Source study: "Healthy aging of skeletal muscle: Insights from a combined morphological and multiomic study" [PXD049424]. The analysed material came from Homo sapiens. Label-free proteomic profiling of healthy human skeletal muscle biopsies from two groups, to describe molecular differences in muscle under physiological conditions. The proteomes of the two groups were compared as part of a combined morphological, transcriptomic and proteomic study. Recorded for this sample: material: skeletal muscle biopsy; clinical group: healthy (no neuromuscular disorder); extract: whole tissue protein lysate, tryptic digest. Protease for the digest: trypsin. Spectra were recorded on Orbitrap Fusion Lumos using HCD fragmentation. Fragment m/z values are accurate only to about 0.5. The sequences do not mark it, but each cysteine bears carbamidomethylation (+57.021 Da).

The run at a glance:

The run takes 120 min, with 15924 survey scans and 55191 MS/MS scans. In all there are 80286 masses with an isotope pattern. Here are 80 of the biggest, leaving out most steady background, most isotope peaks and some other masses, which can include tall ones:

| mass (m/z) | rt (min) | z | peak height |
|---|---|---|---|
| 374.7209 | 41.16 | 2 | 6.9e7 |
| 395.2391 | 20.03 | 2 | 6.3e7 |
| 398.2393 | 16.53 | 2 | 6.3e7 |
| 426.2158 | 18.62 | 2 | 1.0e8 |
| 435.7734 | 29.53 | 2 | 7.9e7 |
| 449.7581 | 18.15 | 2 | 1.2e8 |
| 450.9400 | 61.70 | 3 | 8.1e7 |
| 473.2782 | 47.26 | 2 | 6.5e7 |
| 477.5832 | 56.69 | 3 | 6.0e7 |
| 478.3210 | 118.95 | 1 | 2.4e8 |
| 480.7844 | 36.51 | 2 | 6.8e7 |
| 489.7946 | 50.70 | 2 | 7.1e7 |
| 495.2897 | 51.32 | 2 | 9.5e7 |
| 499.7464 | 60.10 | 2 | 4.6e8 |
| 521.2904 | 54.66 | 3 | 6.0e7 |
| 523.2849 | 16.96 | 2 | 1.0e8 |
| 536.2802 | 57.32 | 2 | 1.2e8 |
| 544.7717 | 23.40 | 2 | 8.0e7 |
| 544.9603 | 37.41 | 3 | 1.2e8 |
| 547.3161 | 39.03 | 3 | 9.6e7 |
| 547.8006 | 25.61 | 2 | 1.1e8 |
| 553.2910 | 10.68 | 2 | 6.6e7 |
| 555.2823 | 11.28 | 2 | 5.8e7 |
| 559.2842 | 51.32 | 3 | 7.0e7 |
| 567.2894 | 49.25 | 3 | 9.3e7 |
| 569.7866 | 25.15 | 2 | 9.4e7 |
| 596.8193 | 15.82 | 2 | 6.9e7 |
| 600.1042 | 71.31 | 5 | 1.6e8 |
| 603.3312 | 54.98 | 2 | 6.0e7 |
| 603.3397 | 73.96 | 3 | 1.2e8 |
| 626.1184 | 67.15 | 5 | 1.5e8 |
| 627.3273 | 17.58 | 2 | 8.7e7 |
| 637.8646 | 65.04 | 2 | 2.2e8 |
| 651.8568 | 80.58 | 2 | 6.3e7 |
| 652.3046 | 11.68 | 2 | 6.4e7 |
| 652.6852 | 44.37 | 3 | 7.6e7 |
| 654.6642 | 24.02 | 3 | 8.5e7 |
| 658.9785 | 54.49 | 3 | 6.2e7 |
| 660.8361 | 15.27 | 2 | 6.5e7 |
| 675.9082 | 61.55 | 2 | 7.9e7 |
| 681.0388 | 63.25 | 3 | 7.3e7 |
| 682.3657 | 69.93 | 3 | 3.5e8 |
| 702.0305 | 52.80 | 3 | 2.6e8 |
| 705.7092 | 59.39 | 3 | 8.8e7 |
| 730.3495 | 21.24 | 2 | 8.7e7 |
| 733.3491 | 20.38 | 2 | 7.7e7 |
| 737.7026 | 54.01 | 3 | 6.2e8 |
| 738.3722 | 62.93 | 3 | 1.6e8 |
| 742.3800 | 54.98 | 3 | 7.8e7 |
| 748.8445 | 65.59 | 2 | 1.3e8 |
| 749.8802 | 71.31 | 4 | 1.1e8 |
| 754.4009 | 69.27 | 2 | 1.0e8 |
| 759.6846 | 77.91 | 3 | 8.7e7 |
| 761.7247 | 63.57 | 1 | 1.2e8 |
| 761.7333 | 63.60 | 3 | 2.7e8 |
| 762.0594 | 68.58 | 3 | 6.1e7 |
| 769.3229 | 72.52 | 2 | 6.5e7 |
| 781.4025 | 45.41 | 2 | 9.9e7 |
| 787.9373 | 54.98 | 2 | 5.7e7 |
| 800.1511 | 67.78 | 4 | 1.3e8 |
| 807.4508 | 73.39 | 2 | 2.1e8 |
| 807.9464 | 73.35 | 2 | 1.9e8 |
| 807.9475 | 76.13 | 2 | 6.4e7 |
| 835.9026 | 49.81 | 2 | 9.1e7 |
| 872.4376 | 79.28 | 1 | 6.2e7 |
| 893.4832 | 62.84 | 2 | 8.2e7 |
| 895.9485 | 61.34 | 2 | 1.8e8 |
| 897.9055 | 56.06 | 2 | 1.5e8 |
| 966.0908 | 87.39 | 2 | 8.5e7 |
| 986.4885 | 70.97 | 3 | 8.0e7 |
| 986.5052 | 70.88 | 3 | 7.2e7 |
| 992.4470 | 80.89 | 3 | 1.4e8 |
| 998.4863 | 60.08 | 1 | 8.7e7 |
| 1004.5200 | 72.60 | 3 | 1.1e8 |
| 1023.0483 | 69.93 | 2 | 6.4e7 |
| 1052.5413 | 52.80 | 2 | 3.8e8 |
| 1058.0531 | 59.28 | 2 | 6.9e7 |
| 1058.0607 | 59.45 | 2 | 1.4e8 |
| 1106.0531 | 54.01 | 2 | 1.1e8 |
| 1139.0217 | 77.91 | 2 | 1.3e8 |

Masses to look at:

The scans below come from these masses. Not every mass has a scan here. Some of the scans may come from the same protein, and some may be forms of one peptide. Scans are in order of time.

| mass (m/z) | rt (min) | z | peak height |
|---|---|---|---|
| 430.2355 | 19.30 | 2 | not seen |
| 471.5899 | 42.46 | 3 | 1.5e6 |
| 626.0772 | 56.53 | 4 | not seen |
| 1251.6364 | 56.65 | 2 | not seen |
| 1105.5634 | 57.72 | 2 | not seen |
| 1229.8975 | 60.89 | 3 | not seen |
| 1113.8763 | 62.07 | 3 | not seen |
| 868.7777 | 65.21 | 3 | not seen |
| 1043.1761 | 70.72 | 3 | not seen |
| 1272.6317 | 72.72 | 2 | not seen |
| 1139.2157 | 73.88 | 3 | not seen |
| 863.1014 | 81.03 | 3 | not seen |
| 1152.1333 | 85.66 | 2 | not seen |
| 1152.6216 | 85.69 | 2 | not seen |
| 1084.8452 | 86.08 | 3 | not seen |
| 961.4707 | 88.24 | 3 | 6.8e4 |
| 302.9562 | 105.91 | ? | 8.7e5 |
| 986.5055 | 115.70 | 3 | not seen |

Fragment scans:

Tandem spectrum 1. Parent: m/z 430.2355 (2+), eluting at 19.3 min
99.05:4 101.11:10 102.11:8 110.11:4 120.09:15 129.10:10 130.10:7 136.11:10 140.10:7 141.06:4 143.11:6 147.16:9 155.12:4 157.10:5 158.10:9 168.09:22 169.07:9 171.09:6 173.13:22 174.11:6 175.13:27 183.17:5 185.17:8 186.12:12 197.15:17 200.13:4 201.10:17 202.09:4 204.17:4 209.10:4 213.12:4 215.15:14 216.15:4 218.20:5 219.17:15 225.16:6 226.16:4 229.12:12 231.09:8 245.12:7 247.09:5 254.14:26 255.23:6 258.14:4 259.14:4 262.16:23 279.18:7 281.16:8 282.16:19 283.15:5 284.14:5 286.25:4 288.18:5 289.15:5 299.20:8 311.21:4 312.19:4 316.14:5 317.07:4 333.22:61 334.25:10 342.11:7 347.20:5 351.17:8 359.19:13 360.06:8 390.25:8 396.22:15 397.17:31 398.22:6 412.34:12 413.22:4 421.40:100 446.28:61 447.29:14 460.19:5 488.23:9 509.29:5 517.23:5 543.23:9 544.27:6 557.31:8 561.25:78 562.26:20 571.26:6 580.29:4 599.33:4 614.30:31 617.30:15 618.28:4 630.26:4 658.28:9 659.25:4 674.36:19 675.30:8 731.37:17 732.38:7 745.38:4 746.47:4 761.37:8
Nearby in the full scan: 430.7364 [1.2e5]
Matched peaks: a(1) (101.11), y(1)-H2O (157.10), a(2) or y(1)-NH3 (158.10), b(2)-H2O (168.09), y(1) (175.13), b(2) (186.12), y(2)-NH3 (245.12), y(2) (262.16), b(3)-H2O or y(5) 2+ (281.16), b(3)-NH3 (282.16), b(3) (299.20), y(3)-NH3 (316.14), y(3) (333.22), b(4)-H2O (396.22), b(4)-NH3 (397.17), b(4)-NH3 13C (398.22), precursor-H2O 2+ (421.40), y(4) (446.28), y(4) 13C (447.29), b(5)-H2O (509.29), y(5) (561.25), y(5) 13C (562.26), b(6)-H2O (580.29), y(6) (674.36), y(6) 13C (675.30), y(7) (731.37), y(7) 13C (732.38)
Sequences that fit:
- QGIDLASR, 99%

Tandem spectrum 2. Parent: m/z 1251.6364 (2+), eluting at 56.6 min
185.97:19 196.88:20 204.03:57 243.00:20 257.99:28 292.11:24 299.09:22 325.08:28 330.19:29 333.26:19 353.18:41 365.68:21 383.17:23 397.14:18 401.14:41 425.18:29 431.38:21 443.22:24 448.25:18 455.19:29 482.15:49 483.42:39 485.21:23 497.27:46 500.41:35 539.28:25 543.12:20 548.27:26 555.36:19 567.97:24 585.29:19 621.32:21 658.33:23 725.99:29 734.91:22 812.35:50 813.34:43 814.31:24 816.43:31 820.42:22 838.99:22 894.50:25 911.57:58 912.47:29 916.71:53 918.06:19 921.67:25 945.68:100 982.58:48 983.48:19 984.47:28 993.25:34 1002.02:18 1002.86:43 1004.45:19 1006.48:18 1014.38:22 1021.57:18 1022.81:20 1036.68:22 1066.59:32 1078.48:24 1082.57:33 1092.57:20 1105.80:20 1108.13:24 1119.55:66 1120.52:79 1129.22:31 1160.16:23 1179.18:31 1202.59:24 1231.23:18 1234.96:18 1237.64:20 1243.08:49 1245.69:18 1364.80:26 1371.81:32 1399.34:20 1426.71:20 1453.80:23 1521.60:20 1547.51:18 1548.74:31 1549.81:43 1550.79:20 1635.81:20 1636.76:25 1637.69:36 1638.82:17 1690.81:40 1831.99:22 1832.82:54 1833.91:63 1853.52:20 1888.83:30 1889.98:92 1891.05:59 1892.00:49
Matched peaks: b(3) (257.99), b(4)-H2O (353.18), y(3) (383.17), b(5)-H2O (482.15), y(5) (497.27), b(5) (500.41), a(6) (585.29), y(8) (812.35), y(9)-NH3 (894.50), y(9) (911.57), y(9) 13C (912.47), y(19) 2+ (945.68), y(10) (982.58), y(10) 13C (983.48), y(20) 2+ (1002.02), y(21) 2+ (1066.59), y(11) (1119.55), b(23) 2+ (1129.22), precursor-H2O 2+ (1243.08), y(15) (1549.81), y(15) 13C (1550.79), y(16) (1636.76), b(17) (1690.81), y(18) (1832.82), y(18) 13C (1833.91), y(19) (1889.98), y(19) 13C (1891.05)
Sequences that fit:
- VASIEIGPVSGQ(deam)IMHAVGEEGGHVK, 50%

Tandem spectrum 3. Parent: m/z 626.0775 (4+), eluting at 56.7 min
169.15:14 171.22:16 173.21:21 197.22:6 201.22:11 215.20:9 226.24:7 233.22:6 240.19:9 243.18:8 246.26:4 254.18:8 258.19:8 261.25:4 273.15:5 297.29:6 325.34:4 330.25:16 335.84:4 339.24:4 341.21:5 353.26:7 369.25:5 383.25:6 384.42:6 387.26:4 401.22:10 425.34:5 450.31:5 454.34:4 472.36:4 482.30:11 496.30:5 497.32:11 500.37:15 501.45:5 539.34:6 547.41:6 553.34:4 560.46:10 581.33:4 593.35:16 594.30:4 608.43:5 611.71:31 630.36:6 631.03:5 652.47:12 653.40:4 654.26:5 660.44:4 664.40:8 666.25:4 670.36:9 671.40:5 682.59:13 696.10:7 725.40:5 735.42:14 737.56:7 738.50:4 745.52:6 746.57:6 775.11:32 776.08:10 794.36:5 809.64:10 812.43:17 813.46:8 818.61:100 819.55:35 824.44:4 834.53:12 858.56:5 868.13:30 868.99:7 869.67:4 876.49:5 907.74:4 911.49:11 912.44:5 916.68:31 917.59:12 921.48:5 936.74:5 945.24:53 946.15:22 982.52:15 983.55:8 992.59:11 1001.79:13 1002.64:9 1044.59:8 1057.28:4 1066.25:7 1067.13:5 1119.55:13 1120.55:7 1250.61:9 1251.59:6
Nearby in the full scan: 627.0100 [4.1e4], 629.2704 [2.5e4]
Matched peaks: b(2) (171.22), b(3)-H2O (240.19), y(2) (246.26), b(3) (258.19), b(4)-H2O (353.26), y(3) (383.25), a(5) (472.36), b(5)-H2O (482.30), y(5) (497.32), b(5) (500.37), b(5) 13C (501.45), y(11) 2+ (560.46), y(6)-H2O (608.43), y(18) 3+ (611.71), b(7)-H2O (652.47), b(7)-H2O 13C (653.40), b(7) (670.36), b(7) 13C (671.40), y(13) 2+ (682.59), y(14) 2+ (746.57), y(15) 2+ (775.11), y(8)-H2O (794.36), y(16)-H2O 2+ (809.64), y(8) (812.43), y(8) 13C (813.46), y(16) 2+ (818.61), y(17) 2+ (868.13), y(9) (911.49), y(9) 13C (912.44), y(18) 2+ (916.68), y(19) 2+ (945.24), y(10) (982.52), y(10) 13C (983.55), b(11)-H2O or y(20)-H2O 2+ (992.59), y(20) 2+ (1001.79), y(21) 2+ (1066.25), y(11) (1119.55), y(11) 13C (1120.55), y(12) (1250.61)
Sequences that fit:
- VASIEIGPVSGQIMHAVGEEGGHVK, 99%

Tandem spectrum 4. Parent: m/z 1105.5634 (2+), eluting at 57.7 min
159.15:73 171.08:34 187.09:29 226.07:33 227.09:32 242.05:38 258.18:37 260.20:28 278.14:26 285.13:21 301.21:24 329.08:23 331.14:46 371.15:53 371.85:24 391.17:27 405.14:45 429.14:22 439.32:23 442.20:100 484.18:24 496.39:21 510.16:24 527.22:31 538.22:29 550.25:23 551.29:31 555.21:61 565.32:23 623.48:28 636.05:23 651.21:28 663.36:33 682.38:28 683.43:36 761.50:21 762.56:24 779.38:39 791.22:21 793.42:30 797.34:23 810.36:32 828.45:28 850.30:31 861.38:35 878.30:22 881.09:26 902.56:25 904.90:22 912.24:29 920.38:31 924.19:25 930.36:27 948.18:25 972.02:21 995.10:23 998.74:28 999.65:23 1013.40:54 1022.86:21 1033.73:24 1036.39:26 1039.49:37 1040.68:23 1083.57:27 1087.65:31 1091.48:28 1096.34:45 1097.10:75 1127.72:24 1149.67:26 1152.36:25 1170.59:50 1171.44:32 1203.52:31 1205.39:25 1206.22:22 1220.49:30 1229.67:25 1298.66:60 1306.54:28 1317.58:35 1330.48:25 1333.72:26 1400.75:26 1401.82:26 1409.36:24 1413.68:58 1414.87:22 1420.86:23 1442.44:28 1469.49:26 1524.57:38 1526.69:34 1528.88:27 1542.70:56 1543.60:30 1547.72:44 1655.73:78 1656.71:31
Matched peaks: W immonium (159.15), y(2)-H2O (242.05), y(2) (260.20), y(3) (331.14), b(3) (371.15), b(4) (442.20), b(5) (555.21), y(6) (682.38), b(7)-H2O (779.38), y(7)-NH3 (793.42), b(7) (797.34), y(7) (810.36), y(14) 2+ (828.45), y(16) 2+ (920.38), y(17) 2+ (1013.40), precursor-H2O 2+ (1096.34), y(10) (1170.59), y(10) 13C (1171.44), y(11) (1298.66), b(12) (1400.75), b(12) 13C (1401.82), y(12) (1413.68), y(12) 13C (1414.87), b(13) (1528.88), y(13) (1542.70), y(13) 13C (1543.60), y(14) (1655.73), y(14) 13C (1656.71)
Sequences that fit:
- LAWALIEDKCEAQSYTAIK, 99%

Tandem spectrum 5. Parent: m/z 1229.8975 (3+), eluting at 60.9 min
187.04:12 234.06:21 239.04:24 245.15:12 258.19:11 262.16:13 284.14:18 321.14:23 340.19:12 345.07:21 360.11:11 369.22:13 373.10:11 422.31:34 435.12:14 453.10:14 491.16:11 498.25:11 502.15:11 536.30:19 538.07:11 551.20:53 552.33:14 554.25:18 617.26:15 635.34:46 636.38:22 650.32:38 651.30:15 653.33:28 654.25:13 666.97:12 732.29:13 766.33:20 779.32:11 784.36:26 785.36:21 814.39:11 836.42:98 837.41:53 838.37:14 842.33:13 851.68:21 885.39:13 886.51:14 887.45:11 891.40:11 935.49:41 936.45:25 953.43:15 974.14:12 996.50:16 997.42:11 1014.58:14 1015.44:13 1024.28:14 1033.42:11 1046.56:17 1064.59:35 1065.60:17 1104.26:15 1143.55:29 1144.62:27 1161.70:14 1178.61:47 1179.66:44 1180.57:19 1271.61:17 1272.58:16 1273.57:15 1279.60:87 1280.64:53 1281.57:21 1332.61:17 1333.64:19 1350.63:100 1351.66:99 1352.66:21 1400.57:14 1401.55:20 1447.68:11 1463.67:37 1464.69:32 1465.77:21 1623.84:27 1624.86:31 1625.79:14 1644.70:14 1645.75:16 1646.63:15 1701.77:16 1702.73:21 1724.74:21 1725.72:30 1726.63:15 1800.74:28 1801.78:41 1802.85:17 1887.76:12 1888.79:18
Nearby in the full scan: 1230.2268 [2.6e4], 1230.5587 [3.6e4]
Matched peaks: y(2) (234.06), b(2) (239.04), y(3) (321.14), b(3) (340.19), y(4) (422.31), b(4) (453.10), b(5)-H2O (536.30), y(5) (551.20), y(5) 13C (552.33), b(5) (554.25), b(6)-H2O (635.34), b(6)-H2O 13C (636.38), y(6) (650.32), y(6) 13C (651.30), b(6) (653.33), b(6) 13C (654.25), b(7)-H2O (766.33), y(7) (779.32), b(7) (784.36), y(8) (836.42), y(8) 13C (837.41), b(8) (885.39), y(9) (935.49), y(9) 13C (936.45), b(9)-H2O (996.50), b(9)-H2O 13C (997.42), b(9) (1014.58), b(18) 2+ (1033.42), y(10) (1064.59), y(10) 13C (1065.60), b(10) (1143.55), y(11) (1178.61), y(11) 13C (1179.66), b(11) (1271.61), b(11) 13C (1272.58), y(12) (1279.60), y(12) 13C (1280.64), y(13)-H2O (1332.61), y(13)-NH3 (1333.64), y(13) (1350.63), y(13) 13C (1351.66), b(12) (1400.57), y(14) (1463.67), y(14) 13C (1464.69), y(15) (1623.84), b(29)-H2O 2+ (1624.86), b(14) (1644.70), b(14) 13C (1645.75), b(15) (1701.77), y(16) (1724.74), y(31) 2+ (1725.72), b(16) (1800.74), y(17) (1887.76)
Sequences that fit:
- THTLTVMTEEQEDEGVYTCIATNEVGEVETSSK, 90%

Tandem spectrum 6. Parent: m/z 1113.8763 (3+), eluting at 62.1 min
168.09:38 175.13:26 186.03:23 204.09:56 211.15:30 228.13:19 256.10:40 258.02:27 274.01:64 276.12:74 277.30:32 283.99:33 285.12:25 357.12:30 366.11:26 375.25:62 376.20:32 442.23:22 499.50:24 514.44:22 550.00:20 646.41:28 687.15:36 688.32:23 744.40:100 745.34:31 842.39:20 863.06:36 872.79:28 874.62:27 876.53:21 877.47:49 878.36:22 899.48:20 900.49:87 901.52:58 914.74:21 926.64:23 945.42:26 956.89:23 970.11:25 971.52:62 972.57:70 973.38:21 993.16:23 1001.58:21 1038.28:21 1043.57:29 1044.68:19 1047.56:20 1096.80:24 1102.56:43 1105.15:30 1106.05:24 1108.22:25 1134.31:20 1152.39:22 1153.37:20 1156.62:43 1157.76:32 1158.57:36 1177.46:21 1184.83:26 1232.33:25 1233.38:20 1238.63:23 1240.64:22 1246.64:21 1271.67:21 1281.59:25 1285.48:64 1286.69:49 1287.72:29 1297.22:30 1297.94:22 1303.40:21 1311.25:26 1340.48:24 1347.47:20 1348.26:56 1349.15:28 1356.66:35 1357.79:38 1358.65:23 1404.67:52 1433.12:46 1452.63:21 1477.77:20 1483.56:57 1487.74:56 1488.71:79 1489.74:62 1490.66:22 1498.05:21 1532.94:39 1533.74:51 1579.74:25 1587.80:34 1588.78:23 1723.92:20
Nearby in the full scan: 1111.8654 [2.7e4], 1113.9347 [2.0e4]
Matched peaks: y(1) (175.13), b(2) (276.12), y(3) or b(3) (375.25), b(6) (646.41), y(8) (744.40), y(8) 13C (745.34), b(8) (876.53), b(15) 2+ (877.47), y(10) (900.49), y(10) 13C (901.52), y(11) (971.52), precursor-H2O 3+ (1108.22), y(13) (1156.62), y(13) 13C (1157.76), b(11) (1177.46), y(14) (1285.48), y(25) 2+ (1297.22), y(26) 2+ (1347.47), y(15) (1356.66), y(28) 2+ (1433.12), b(13)-NH3 (1452.63), y(29) 2+ or b(29) 2+ (1483.56), y(16) (1487.74), y(30) 2+ (1532.94), y(18) (1723.92)
Sequences that fit:
- FKVTGLTEGN(deam)EYEFHVMAENAAGVGPASGISR, 20%
- FKVTGLTEGNEYEFHVMAENAAGVGPASGISR at M+1, 10%
- FKVTGLTEGNEYEFHVMAEN(deam)AAGVGPASGISR, 5%

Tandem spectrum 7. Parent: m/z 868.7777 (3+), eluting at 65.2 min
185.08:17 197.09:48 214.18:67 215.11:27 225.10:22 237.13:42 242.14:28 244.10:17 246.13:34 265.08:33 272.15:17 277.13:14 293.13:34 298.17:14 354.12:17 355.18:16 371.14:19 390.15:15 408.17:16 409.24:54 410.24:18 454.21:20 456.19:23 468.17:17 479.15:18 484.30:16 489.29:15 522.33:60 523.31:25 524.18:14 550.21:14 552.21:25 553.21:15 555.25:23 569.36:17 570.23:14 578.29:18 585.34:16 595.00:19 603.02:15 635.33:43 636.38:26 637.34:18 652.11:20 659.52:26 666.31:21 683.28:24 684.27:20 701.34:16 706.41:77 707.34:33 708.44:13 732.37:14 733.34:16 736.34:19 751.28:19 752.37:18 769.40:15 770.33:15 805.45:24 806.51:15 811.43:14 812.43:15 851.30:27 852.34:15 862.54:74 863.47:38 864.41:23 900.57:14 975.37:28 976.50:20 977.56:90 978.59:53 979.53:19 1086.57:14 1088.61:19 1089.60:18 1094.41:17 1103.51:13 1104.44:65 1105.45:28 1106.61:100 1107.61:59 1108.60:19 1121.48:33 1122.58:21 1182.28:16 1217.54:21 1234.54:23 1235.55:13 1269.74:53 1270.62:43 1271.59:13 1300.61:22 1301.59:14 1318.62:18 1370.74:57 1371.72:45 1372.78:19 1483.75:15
Matched peaks: a(2) (214.18), b(2)-NH3 (225.10), b(2) (242.14), y(2) (246.13), b(3)-NH3 (354.12), b(3) (371.14), y(3) (409.24), y(3) 13C (410.24), b(4)-NH3 (468.17), y(9) 2+ (489.29), y(4) (522.33), y(4) 13C (523.31), b(5)-NH3 (555.25), y(5) or y(11) 2+ (635.33), b(6)-H2O (683.28), b(6) (701.34), y(6) (706.41), y(6) 13C (707.34), y(7) or b(13)-H2O 2+ (805.45), b(7)-H2O (811.43), y(8) (862.54), y(8) 13C (863.47), b(15) 2+ (900.57), y(9) (977.56), y(9) 13C (978.59), y(10)-H2O (1088.61), b(9)-H2O (1103.51), b(9)-NH3 (1104.44), b(9)-NH3 13C (1105.45), y(10) (1106.61), y(10) 13C (1107.61), b(9) (1121.48), b(9) 13C (1122.58), y(20) 2+ (1182.28), b(10)-NH3 (1217.54), b(10) (1234.54), b(10) 13C (1235.55), y(11) (1269.74), y(11) 13C (1270.62), y(12) (1370.74), y(12) 13C (1371.72), y(13) (1483.75)
Sequences that fit:
- QLENSEKYEITYEDGVAILYVK, 99%

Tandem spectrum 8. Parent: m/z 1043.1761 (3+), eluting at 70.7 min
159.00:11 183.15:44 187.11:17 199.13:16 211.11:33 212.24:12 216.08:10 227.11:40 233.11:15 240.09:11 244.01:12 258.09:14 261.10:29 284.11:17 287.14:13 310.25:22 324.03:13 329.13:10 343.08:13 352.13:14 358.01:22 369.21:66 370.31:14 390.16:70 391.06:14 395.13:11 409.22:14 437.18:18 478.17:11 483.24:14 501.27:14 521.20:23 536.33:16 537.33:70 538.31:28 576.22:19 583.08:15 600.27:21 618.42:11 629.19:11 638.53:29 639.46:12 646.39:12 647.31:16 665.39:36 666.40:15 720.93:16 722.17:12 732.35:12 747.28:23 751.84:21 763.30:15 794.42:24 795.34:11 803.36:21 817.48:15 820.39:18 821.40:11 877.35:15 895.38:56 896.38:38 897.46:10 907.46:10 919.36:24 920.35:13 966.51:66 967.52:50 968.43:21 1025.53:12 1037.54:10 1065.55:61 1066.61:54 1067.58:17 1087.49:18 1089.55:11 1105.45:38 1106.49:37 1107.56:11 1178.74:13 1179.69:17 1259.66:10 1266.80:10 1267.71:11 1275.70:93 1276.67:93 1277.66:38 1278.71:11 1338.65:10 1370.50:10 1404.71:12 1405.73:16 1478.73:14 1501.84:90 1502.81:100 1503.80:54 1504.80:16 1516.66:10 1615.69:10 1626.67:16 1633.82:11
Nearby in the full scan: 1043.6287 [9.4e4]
Matched peaks: b(2) (187.11), b(3)-H2O (240.09), b(3) (258.09), y(3) (369.21), y(3) 13C (370.31), y(5) (537.33), y(5) 13C (538.31), b(6) (600.27), y(12) 2+ (638.53), y(6) (665.39), y(6) 13C (666.40), b(7) (763.30), y(7) (794.42), y(7) 13C (795.34), b(8)-NH3 (803.36), b(8) (820.39), b(8) 13C (821.40), y(8) (895.38), y(8) 13C (896.38), b(9) (919.36), b(9) 13C (920.35), y(9) (966.51), y(9) 13C (967.52), y(10) (1065.55), b(11)-H2O (1087.49), b(11) (1105.45), y(11) (1178.74), y(12) (1275.70), y(12) 13C (1276.67), y(13) (1404.71), y(14) (1501.84), y(14) 13C (1502.81)
Sequences that fit:
- VSAVNEYGVGEPYEMPEPIVATEQPAPPR at M+1, 85%

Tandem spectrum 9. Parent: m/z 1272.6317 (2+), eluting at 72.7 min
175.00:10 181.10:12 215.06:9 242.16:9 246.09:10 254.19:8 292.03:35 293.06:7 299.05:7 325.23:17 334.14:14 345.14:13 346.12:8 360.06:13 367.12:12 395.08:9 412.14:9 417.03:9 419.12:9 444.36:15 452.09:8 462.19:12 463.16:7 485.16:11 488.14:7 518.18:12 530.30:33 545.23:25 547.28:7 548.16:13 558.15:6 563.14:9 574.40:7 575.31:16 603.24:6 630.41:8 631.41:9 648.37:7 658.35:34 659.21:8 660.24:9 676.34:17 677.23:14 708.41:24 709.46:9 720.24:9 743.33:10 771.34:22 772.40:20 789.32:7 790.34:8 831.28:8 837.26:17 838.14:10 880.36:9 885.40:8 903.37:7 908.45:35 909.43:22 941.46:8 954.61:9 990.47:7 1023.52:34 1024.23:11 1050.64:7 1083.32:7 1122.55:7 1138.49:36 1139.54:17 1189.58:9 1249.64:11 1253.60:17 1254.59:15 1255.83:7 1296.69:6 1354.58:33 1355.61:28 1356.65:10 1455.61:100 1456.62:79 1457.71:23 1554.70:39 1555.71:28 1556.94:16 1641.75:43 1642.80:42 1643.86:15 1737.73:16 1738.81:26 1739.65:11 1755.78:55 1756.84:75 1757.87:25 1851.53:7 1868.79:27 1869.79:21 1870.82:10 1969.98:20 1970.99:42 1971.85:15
Matched peaks: y(1) (175.00), y(2) (246.09), b(3) (334.14), y(3) (345.14), y(4) (444.36), b(4) (462.19), y(5) (545.23), a(5) (547.28), b(5)-NH3 (558.15), b(5) (575.31), a(6) (648.37), b(6)-H2O (658.35), b(6) (676.34), y(6) (708.41), y(6) 13C (709.46), b(7)-H2O (771.34), b(7) (789.32), b(8)-H2O (885.40), b(8) (903.37), y(8) (908.45), y(8) 13C (909.43), b(9) (990.47), y(9) (1023.52), y(10) (1138.49), y(10) 13C (1139.54), y(11) (1253.60), y(11) 13C (1254.59), y(12) (1354.58), y(12) 13C (1355.61), y(13) (1455.61), y(13) 13C (1456.62), y(14) (1554.70), y(14) 13C (1555.71), y(15) (1641.75), y(15) 13C (1642.80), y(16)-H2O (1737.73), y(16)-NH3 (1738.81), y(16)-NH3 13C (1739.65), y(16) (1755.78), y(17) (1868.79), y(17) 13C (1869.79), y(18) (1969.98)
Sequences that fit:
- GLYQLTINSVTTDDDAEYTVVAR, 99%

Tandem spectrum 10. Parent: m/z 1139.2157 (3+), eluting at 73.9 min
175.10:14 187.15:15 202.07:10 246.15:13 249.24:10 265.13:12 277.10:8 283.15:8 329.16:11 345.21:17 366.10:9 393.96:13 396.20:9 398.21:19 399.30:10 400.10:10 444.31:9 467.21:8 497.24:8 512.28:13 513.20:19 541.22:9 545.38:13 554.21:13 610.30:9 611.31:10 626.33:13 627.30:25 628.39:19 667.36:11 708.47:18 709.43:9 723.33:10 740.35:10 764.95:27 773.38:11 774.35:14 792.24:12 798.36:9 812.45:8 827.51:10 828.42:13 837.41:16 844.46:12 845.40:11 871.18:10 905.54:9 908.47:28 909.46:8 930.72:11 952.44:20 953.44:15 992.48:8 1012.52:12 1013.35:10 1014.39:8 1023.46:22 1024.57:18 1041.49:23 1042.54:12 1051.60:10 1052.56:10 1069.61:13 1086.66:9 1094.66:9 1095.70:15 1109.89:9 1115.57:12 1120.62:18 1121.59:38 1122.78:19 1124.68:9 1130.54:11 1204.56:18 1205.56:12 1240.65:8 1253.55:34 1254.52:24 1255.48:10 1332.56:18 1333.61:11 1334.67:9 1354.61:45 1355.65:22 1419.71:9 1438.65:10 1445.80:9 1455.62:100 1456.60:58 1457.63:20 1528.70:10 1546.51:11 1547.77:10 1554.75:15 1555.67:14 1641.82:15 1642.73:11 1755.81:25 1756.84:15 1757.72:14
Matched peaks: y(1) (175.10), y(2) (246.15), b(2) (265.13), y(3) (345.21), y(4) (444.31), y(9) 2+ or b(9)-H2O 2+ (512.28), a(4) (513.20), b(4) (541.22), y(5) (545.38), y(11) 2+ (627.30), y(6) (708.47), y(6) 13C (709.43), b(12) 2+ (723.33), y(7) (837.41), y(8) (908.47), y(8) 13C (909.46), y(9) (1023.46), y(9) 13C (1024.57), b(9) (1041.49), b(9) 13C (1042.54), y(10)-NH3 (1121.59), y(10)-NH3 13C (1122.78), b(10) (1204.56), b(10) 13C (1205.56), y(11) (1253.55), y(11) 13C (1254.52), b(11) (1332.56), b(11) 13C (1333.61), y(12) (1354.61), y(12) 13C (1355.65), y(13)-NH3 (1438.65), b(12) (1445.80), y(13) (1455.62), y(13) 13C (1456.60), b(13)-H2O (1528.70), y(14) (1554.75), y(14) 13C (1555.67), y(15) or b(14)-H2O (1641.82), y(16) (1755.81), y(16) 13C (1756.84)
Sequences that fit:
- YTFESDKGLYQLTINSVTTDDDAEYTVVAR at M+1, 90%

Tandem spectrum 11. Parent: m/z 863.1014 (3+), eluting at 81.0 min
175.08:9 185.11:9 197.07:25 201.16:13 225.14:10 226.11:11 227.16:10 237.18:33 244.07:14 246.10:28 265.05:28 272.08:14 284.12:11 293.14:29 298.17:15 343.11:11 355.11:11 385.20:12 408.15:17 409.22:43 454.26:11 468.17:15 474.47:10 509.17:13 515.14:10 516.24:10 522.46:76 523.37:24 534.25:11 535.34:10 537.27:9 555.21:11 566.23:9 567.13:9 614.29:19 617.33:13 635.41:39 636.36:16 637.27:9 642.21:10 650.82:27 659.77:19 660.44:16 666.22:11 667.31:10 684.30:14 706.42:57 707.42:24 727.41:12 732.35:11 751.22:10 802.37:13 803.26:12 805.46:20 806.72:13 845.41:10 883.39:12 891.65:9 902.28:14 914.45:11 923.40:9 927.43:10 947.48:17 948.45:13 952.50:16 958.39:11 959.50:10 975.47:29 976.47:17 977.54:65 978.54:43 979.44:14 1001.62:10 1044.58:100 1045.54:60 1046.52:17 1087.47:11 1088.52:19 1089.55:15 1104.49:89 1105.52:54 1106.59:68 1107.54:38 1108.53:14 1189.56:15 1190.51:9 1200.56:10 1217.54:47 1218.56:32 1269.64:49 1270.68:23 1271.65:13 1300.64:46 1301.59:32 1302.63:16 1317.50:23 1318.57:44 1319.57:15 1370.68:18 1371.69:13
Relative to scan 7, the neutral mass is about 17.03 Da lighter. Recurring here: that scan's y(2), y(3), y(4), y(6), y(9), y(10), y(11) and y(12). Shifted by that mass: scan 7's b(2) to 225.14, b(6) to 684.30, b(9) to 1104.49, b(10) to 1217.54.
Matched peaks: a(2) (197.07), b(2) (225.14), y(2) (246.10), y(3) (409.22), b(4) (468.17), y(4) (522.46), y(4) 13C (523.37), b(5) (555.21), y(5)-H2O (617.33), y(5) (635.41), y(5) 13C (636.36), b(11)-H2O 2+ (650.82), b(11) 2+ (659.77), b(6)-H2O (666.22), b(6) (684.30), y(6) (706.42), y(6) 13C (707.42), b(12)-H2O 2+ (732.35), y(7) (805.46), y(16) 2+ (952.50), b(8)-NH3 (958.39), b(8) (975.47), b(8) 13C (976.47), y(9) (977.54), y(9) 13C (978.54), b(9)-NH3 (1087.47), b(9) (1104.49), b(9) 13C (1105.52), y(10) (1106.59), y(10) 13C (1107.54), a(10) (1189.56), b(10)-NH3 (1200.56), b(10) (1217.54), b(10) 13C (1218.56), y(11) (1269.64), y(11) 13C (1270.68), b(11) (1318.57), b(11) 13C (1319.57), y(12) (1370.68), y(12) 13C (1371.69)
Sequences that fit:
- (pyro)-QLENSEKYEITYEDGVAILYVK, 99%

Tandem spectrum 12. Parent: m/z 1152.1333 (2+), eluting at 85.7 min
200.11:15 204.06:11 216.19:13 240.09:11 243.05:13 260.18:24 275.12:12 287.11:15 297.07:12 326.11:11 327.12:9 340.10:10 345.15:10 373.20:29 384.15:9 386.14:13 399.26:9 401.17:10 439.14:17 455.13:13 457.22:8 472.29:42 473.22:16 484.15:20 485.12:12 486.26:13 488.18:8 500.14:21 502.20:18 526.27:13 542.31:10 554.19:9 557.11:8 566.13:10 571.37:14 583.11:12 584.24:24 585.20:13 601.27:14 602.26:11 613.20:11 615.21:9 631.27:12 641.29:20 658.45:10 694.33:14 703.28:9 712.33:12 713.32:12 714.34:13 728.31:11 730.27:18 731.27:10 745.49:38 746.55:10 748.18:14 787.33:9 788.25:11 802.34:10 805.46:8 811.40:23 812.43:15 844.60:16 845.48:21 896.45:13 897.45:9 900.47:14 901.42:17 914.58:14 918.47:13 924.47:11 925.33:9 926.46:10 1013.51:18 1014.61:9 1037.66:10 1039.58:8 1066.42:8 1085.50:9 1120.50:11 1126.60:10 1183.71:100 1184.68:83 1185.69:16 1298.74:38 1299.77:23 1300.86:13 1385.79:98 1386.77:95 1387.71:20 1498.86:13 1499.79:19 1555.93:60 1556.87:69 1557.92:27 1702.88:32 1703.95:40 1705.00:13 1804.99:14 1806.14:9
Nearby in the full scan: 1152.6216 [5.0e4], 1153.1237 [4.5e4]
Matched peaks: b(3)-H2O (240.09), y(2) (260.18), y(3) (373.20), b(4) (386.14), y(4) (472.29), y(4) 13C (473.22), b(5) (500.14), y(5) (571.37), b(6)-NH3 (584.24), b(6) (601.27), y(6) (658.45), b(7)-H2O (730.27), y(7) (745.49), y(7) 13C (746.55), b(8)-H2O (787.33), b(8)-NH3 (788.25), b(8) (805.46), y(8) (844.60), b(9)-H2O (900.47), b(9)-NH3 (901.42), b(9) (918.47), b(11) (1120.50), y(11) (1183.71), y(11) 13C (1184.68), y(12) (1298.74), y(12) 13C (1299.77), y(13) (1385.79), y(13) 13C (1386.77), y(14) (1498.86), y(15) (1555.93), y(15) 13C (1556.87), y(16) (1702.88), y(16) 13C (1703.95)
Sequences that fit:
- VSAQNTFGISDPLEVSSVVIIK, 99%

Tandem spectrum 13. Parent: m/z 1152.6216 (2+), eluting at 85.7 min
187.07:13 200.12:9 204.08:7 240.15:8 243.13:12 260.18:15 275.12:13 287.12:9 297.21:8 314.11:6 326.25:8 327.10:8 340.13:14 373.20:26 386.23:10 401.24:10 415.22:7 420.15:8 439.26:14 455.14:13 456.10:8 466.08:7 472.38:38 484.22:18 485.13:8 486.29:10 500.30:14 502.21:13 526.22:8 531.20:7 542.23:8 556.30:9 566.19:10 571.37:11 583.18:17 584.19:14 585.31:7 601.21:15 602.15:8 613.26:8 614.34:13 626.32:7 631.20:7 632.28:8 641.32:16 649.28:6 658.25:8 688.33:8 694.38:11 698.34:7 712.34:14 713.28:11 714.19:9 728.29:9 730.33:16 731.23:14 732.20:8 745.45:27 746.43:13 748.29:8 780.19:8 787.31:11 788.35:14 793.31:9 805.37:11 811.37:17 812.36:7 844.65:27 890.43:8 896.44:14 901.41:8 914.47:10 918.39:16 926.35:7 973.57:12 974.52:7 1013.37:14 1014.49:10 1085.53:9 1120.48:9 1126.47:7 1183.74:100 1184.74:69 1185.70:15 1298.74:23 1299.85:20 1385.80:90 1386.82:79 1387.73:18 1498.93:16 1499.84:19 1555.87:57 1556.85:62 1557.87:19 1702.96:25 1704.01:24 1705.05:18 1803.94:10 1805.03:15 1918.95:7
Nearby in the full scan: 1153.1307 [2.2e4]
Matched peaks: no ion series assigned
Sequences that fit: unassigned

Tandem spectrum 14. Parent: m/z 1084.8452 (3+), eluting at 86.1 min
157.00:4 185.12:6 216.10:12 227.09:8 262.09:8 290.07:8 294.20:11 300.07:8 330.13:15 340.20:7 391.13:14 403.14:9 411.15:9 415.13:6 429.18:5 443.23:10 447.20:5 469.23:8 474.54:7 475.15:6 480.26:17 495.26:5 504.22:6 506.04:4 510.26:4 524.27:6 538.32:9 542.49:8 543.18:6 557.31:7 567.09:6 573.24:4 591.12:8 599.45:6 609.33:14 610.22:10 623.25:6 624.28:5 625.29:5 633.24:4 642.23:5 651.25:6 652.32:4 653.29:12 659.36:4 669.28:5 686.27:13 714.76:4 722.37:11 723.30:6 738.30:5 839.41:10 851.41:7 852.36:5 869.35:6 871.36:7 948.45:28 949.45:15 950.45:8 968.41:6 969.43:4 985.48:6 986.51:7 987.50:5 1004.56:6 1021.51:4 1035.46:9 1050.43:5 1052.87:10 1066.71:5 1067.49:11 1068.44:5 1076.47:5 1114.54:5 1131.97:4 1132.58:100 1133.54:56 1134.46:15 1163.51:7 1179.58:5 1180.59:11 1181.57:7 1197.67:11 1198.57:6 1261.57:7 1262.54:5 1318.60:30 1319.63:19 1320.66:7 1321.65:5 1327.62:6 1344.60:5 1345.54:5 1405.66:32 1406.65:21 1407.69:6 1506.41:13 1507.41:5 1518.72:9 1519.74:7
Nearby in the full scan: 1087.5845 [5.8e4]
Matched peaks: b(2) (216.10), y(2) (294.20), b(3) (330.13), b(4) (443.23), y(3) (480.26), b(5) (557.31), y(4) (609.33), b(6)-NH3 (669.28), b(6) (686.27), y(5) (722.37), y(5) 13C (723.30), y(6) (851.41), y(6) 13C (852.36), b(8) (871.36), y(7) (948.45), y(7) 13C (949.45), b(9) (985.48), y(8) (1035.46), b(10)-NH3 (1067.49), b(10)-NH3 13C (1068.44), y(9)-H2O (1114.54), y(9) (1132.58), y(9) 13C (1133.54), b(11)-H2O (1179.58), b(11)-NH3 (1180.59), b(11)-NH3 13C (1181.57), b(11) (1197.67), b(11) 13C (1198.57), y(10) (1261.57), y(10) 13C (1262.54), y(11) (1318.60), y(11) 13C (1319.63), b(12)-NH3 (1327.62), b(12) (1344.60), b(12) 13C (1345.54), y(12) (1405.66), y(12) 13C (1406.65), y(13) (1518.72), y(13) 13C (1519.74)
Sequences that fit:
- SQNINEGQNVLFTCEISGEPSPEIEWFK, 99%

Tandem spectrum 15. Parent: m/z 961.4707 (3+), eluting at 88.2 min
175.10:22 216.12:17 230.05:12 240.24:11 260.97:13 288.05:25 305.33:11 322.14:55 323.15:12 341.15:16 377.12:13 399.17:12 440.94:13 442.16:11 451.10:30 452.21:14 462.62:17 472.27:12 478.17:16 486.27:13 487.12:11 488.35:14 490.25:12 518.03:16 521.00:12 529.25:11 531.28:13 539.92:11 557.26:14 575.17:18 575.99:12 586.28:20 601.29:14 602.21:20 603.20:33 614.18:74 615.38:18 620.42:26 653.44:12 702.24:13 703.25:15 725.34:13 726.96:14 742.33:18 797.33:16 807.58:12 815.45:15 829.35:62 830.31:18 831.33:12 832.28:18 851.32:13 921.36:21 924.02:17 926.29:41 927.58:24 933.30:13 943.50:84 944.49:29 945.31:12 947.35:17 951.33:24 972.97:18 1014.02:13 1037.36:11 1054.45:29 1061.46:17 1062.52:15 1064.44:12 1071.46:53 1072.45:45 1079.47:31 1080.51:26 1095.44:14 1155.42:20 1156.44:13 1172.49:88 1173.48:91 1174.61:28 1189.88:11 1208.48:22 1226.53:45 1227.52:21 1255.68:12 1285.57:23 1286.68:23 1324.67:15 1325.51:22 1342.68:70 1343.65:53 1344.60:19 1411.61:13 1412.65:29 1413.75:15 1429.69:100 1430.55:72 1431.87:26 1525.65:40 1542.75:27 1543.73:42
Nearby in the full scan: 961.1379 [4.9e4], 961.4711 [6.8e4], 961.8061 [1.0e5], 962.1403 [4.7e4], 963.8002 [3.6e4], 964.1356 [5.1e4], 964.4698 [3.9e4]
Matched peaks: y(1) (175.10), y(2) (322.14), y(3) (451.10), y(7) 2+ (472.27), b(6)-NH3 (603.20), y(4) (614.18), b(6) (620.42), y(5)-NH3 (725.34), b(13) 2+ (726.96), y(5) (742.33), y(6) (829.35), y(6) 13C (830.31), y(7) (943.50), y(7) 13C (944.49), b(9) (951.33), y(8)-NH3 (1054.45), b(10)-H2O or b(20)-H2O 2+ (1061.46), y(8) (1071.46), y(8) 13C (1072.45), b(10) (1079.47), b(10) 13C (1080.51), y(9) (1172.49), b(11)-H2O (1208.48), b(11) (1226.53), b(11) 13C (1227.52), y(10) (1285.57), y(10) 13C (1286.68), y(11) (1342.68), y(11) 13C (1343.65), y(12)-NH3 (1412.65), y(12)-NH3 13C (1413.75), y(12) (1429.69), y(12) 13C (1430.55), y(13) (1542.75)
Sequences that fit:
- ASFTNVTETQFIISGLTQNSQYEFR at M+1, 85%

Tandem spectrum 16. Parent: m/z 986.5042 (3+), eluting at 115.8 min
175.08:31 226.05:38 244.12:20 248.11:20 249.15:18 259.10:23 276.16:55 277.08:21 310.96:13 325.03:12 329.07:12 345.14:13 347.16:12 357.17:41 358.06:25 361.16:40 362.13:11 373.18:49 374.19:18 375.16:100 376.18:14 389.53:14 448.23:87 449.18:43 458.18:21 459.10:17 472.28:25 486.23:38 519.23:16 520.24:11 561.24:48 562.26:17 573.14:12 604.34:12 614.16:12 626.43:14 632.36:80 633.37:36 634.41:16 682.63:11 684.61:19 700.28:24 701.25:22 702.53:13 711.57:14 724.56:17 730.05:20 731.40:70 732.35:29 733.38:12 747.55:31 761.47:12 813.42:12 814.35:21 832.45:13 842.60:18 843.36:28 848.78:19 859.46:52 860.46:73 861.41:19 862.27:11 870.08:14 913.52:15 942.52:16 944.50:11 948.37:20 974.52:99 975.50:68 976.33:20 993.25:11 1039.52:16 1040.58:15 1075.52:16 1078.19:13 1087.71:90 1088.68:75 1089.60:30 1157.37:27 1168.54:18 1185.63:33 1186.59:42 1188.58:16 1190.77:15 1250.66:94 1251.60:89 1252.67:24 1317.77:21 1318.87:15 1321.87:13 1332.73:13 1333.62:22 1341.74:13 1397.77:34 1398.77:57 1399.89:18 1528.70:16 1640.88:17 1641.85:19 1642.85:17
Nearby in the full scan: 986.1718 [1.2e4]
Matched peaks: no ion series assigned
Sequences that fit: none found

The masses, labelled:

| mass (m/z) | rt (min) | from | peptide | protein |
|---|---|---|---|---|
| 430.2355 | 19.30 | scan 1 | QGIDLASR | TTN |
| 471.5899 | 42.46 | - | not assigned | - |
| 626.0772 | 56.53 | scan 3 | VASIEIGPVSGQIMHAVGEEGGHVK | TTN |
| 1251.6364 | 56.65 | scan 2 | VASIEIGPVSGQ(deam)IMHAVGEEGGHVK (uncertain) | TTN, if the peptide is right |
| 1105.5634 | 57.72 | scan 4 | LAWALIEDKCEAQSYTAIK | TTN |
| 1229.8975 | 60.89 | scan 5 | THTLTVMTEEQEDEGVYTCIATNEVGEVETSSK | TTN |
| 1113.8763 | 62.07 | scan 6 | FKVTGLTEGN(deam)EYEFHVMAENAAGVGPASGISR (only a guess) | TTN, if the peptide is right |
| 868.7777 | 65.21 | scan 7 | QLENSEKYEITYEDGVAILYVK | TTN |
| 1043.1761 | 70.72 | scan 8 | VSAVNEYGVGEPYEMPEPIVATEQPAPPR at M+1 | TTN |
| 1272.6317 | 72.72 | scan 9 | GLYQLTINSVTTDDDAEYTVVAR | TTN |
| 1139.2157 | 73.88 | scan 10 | YTFESDKGLYQLTINSVTTDDDAEYTVVAR at M+1 | TTN |
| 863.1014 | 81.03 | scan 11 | (pyro)-QLENSEKYEITYEDGVAILYVK | TTN |
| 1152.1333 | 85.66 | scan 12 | VSAQNTFGISDPLEVSSVVIIK | TTN |
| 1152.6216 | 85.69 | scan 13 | not assigned | - |
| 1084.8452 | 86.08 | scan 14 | SQNINEGQNVLFTCEISGEPSPEIEWFK | TTN |
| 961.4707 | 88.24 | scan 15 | ASFTNVTETQFIISGLTQNSQYEFR at M+1 | TTN |
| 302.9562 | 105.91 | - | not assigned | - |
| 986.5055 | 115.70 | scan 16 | not assigned | - |

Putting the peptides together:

- Scans 1, 3, 4, 5, 7, 8, 9, 10, 11, 12, 14 and 15: 11 peptides of Titin (TTN, Q8WZ42). These scans cover residues 27744-27768, 29024-29042, 29449-29477, 30410-30417, 31514-31546, 31725-31746, 32489-32513, 32535-32556, 32666-32695 and 34069-34096 of its 34350 residues. Scans 2 and 6 may belong here too.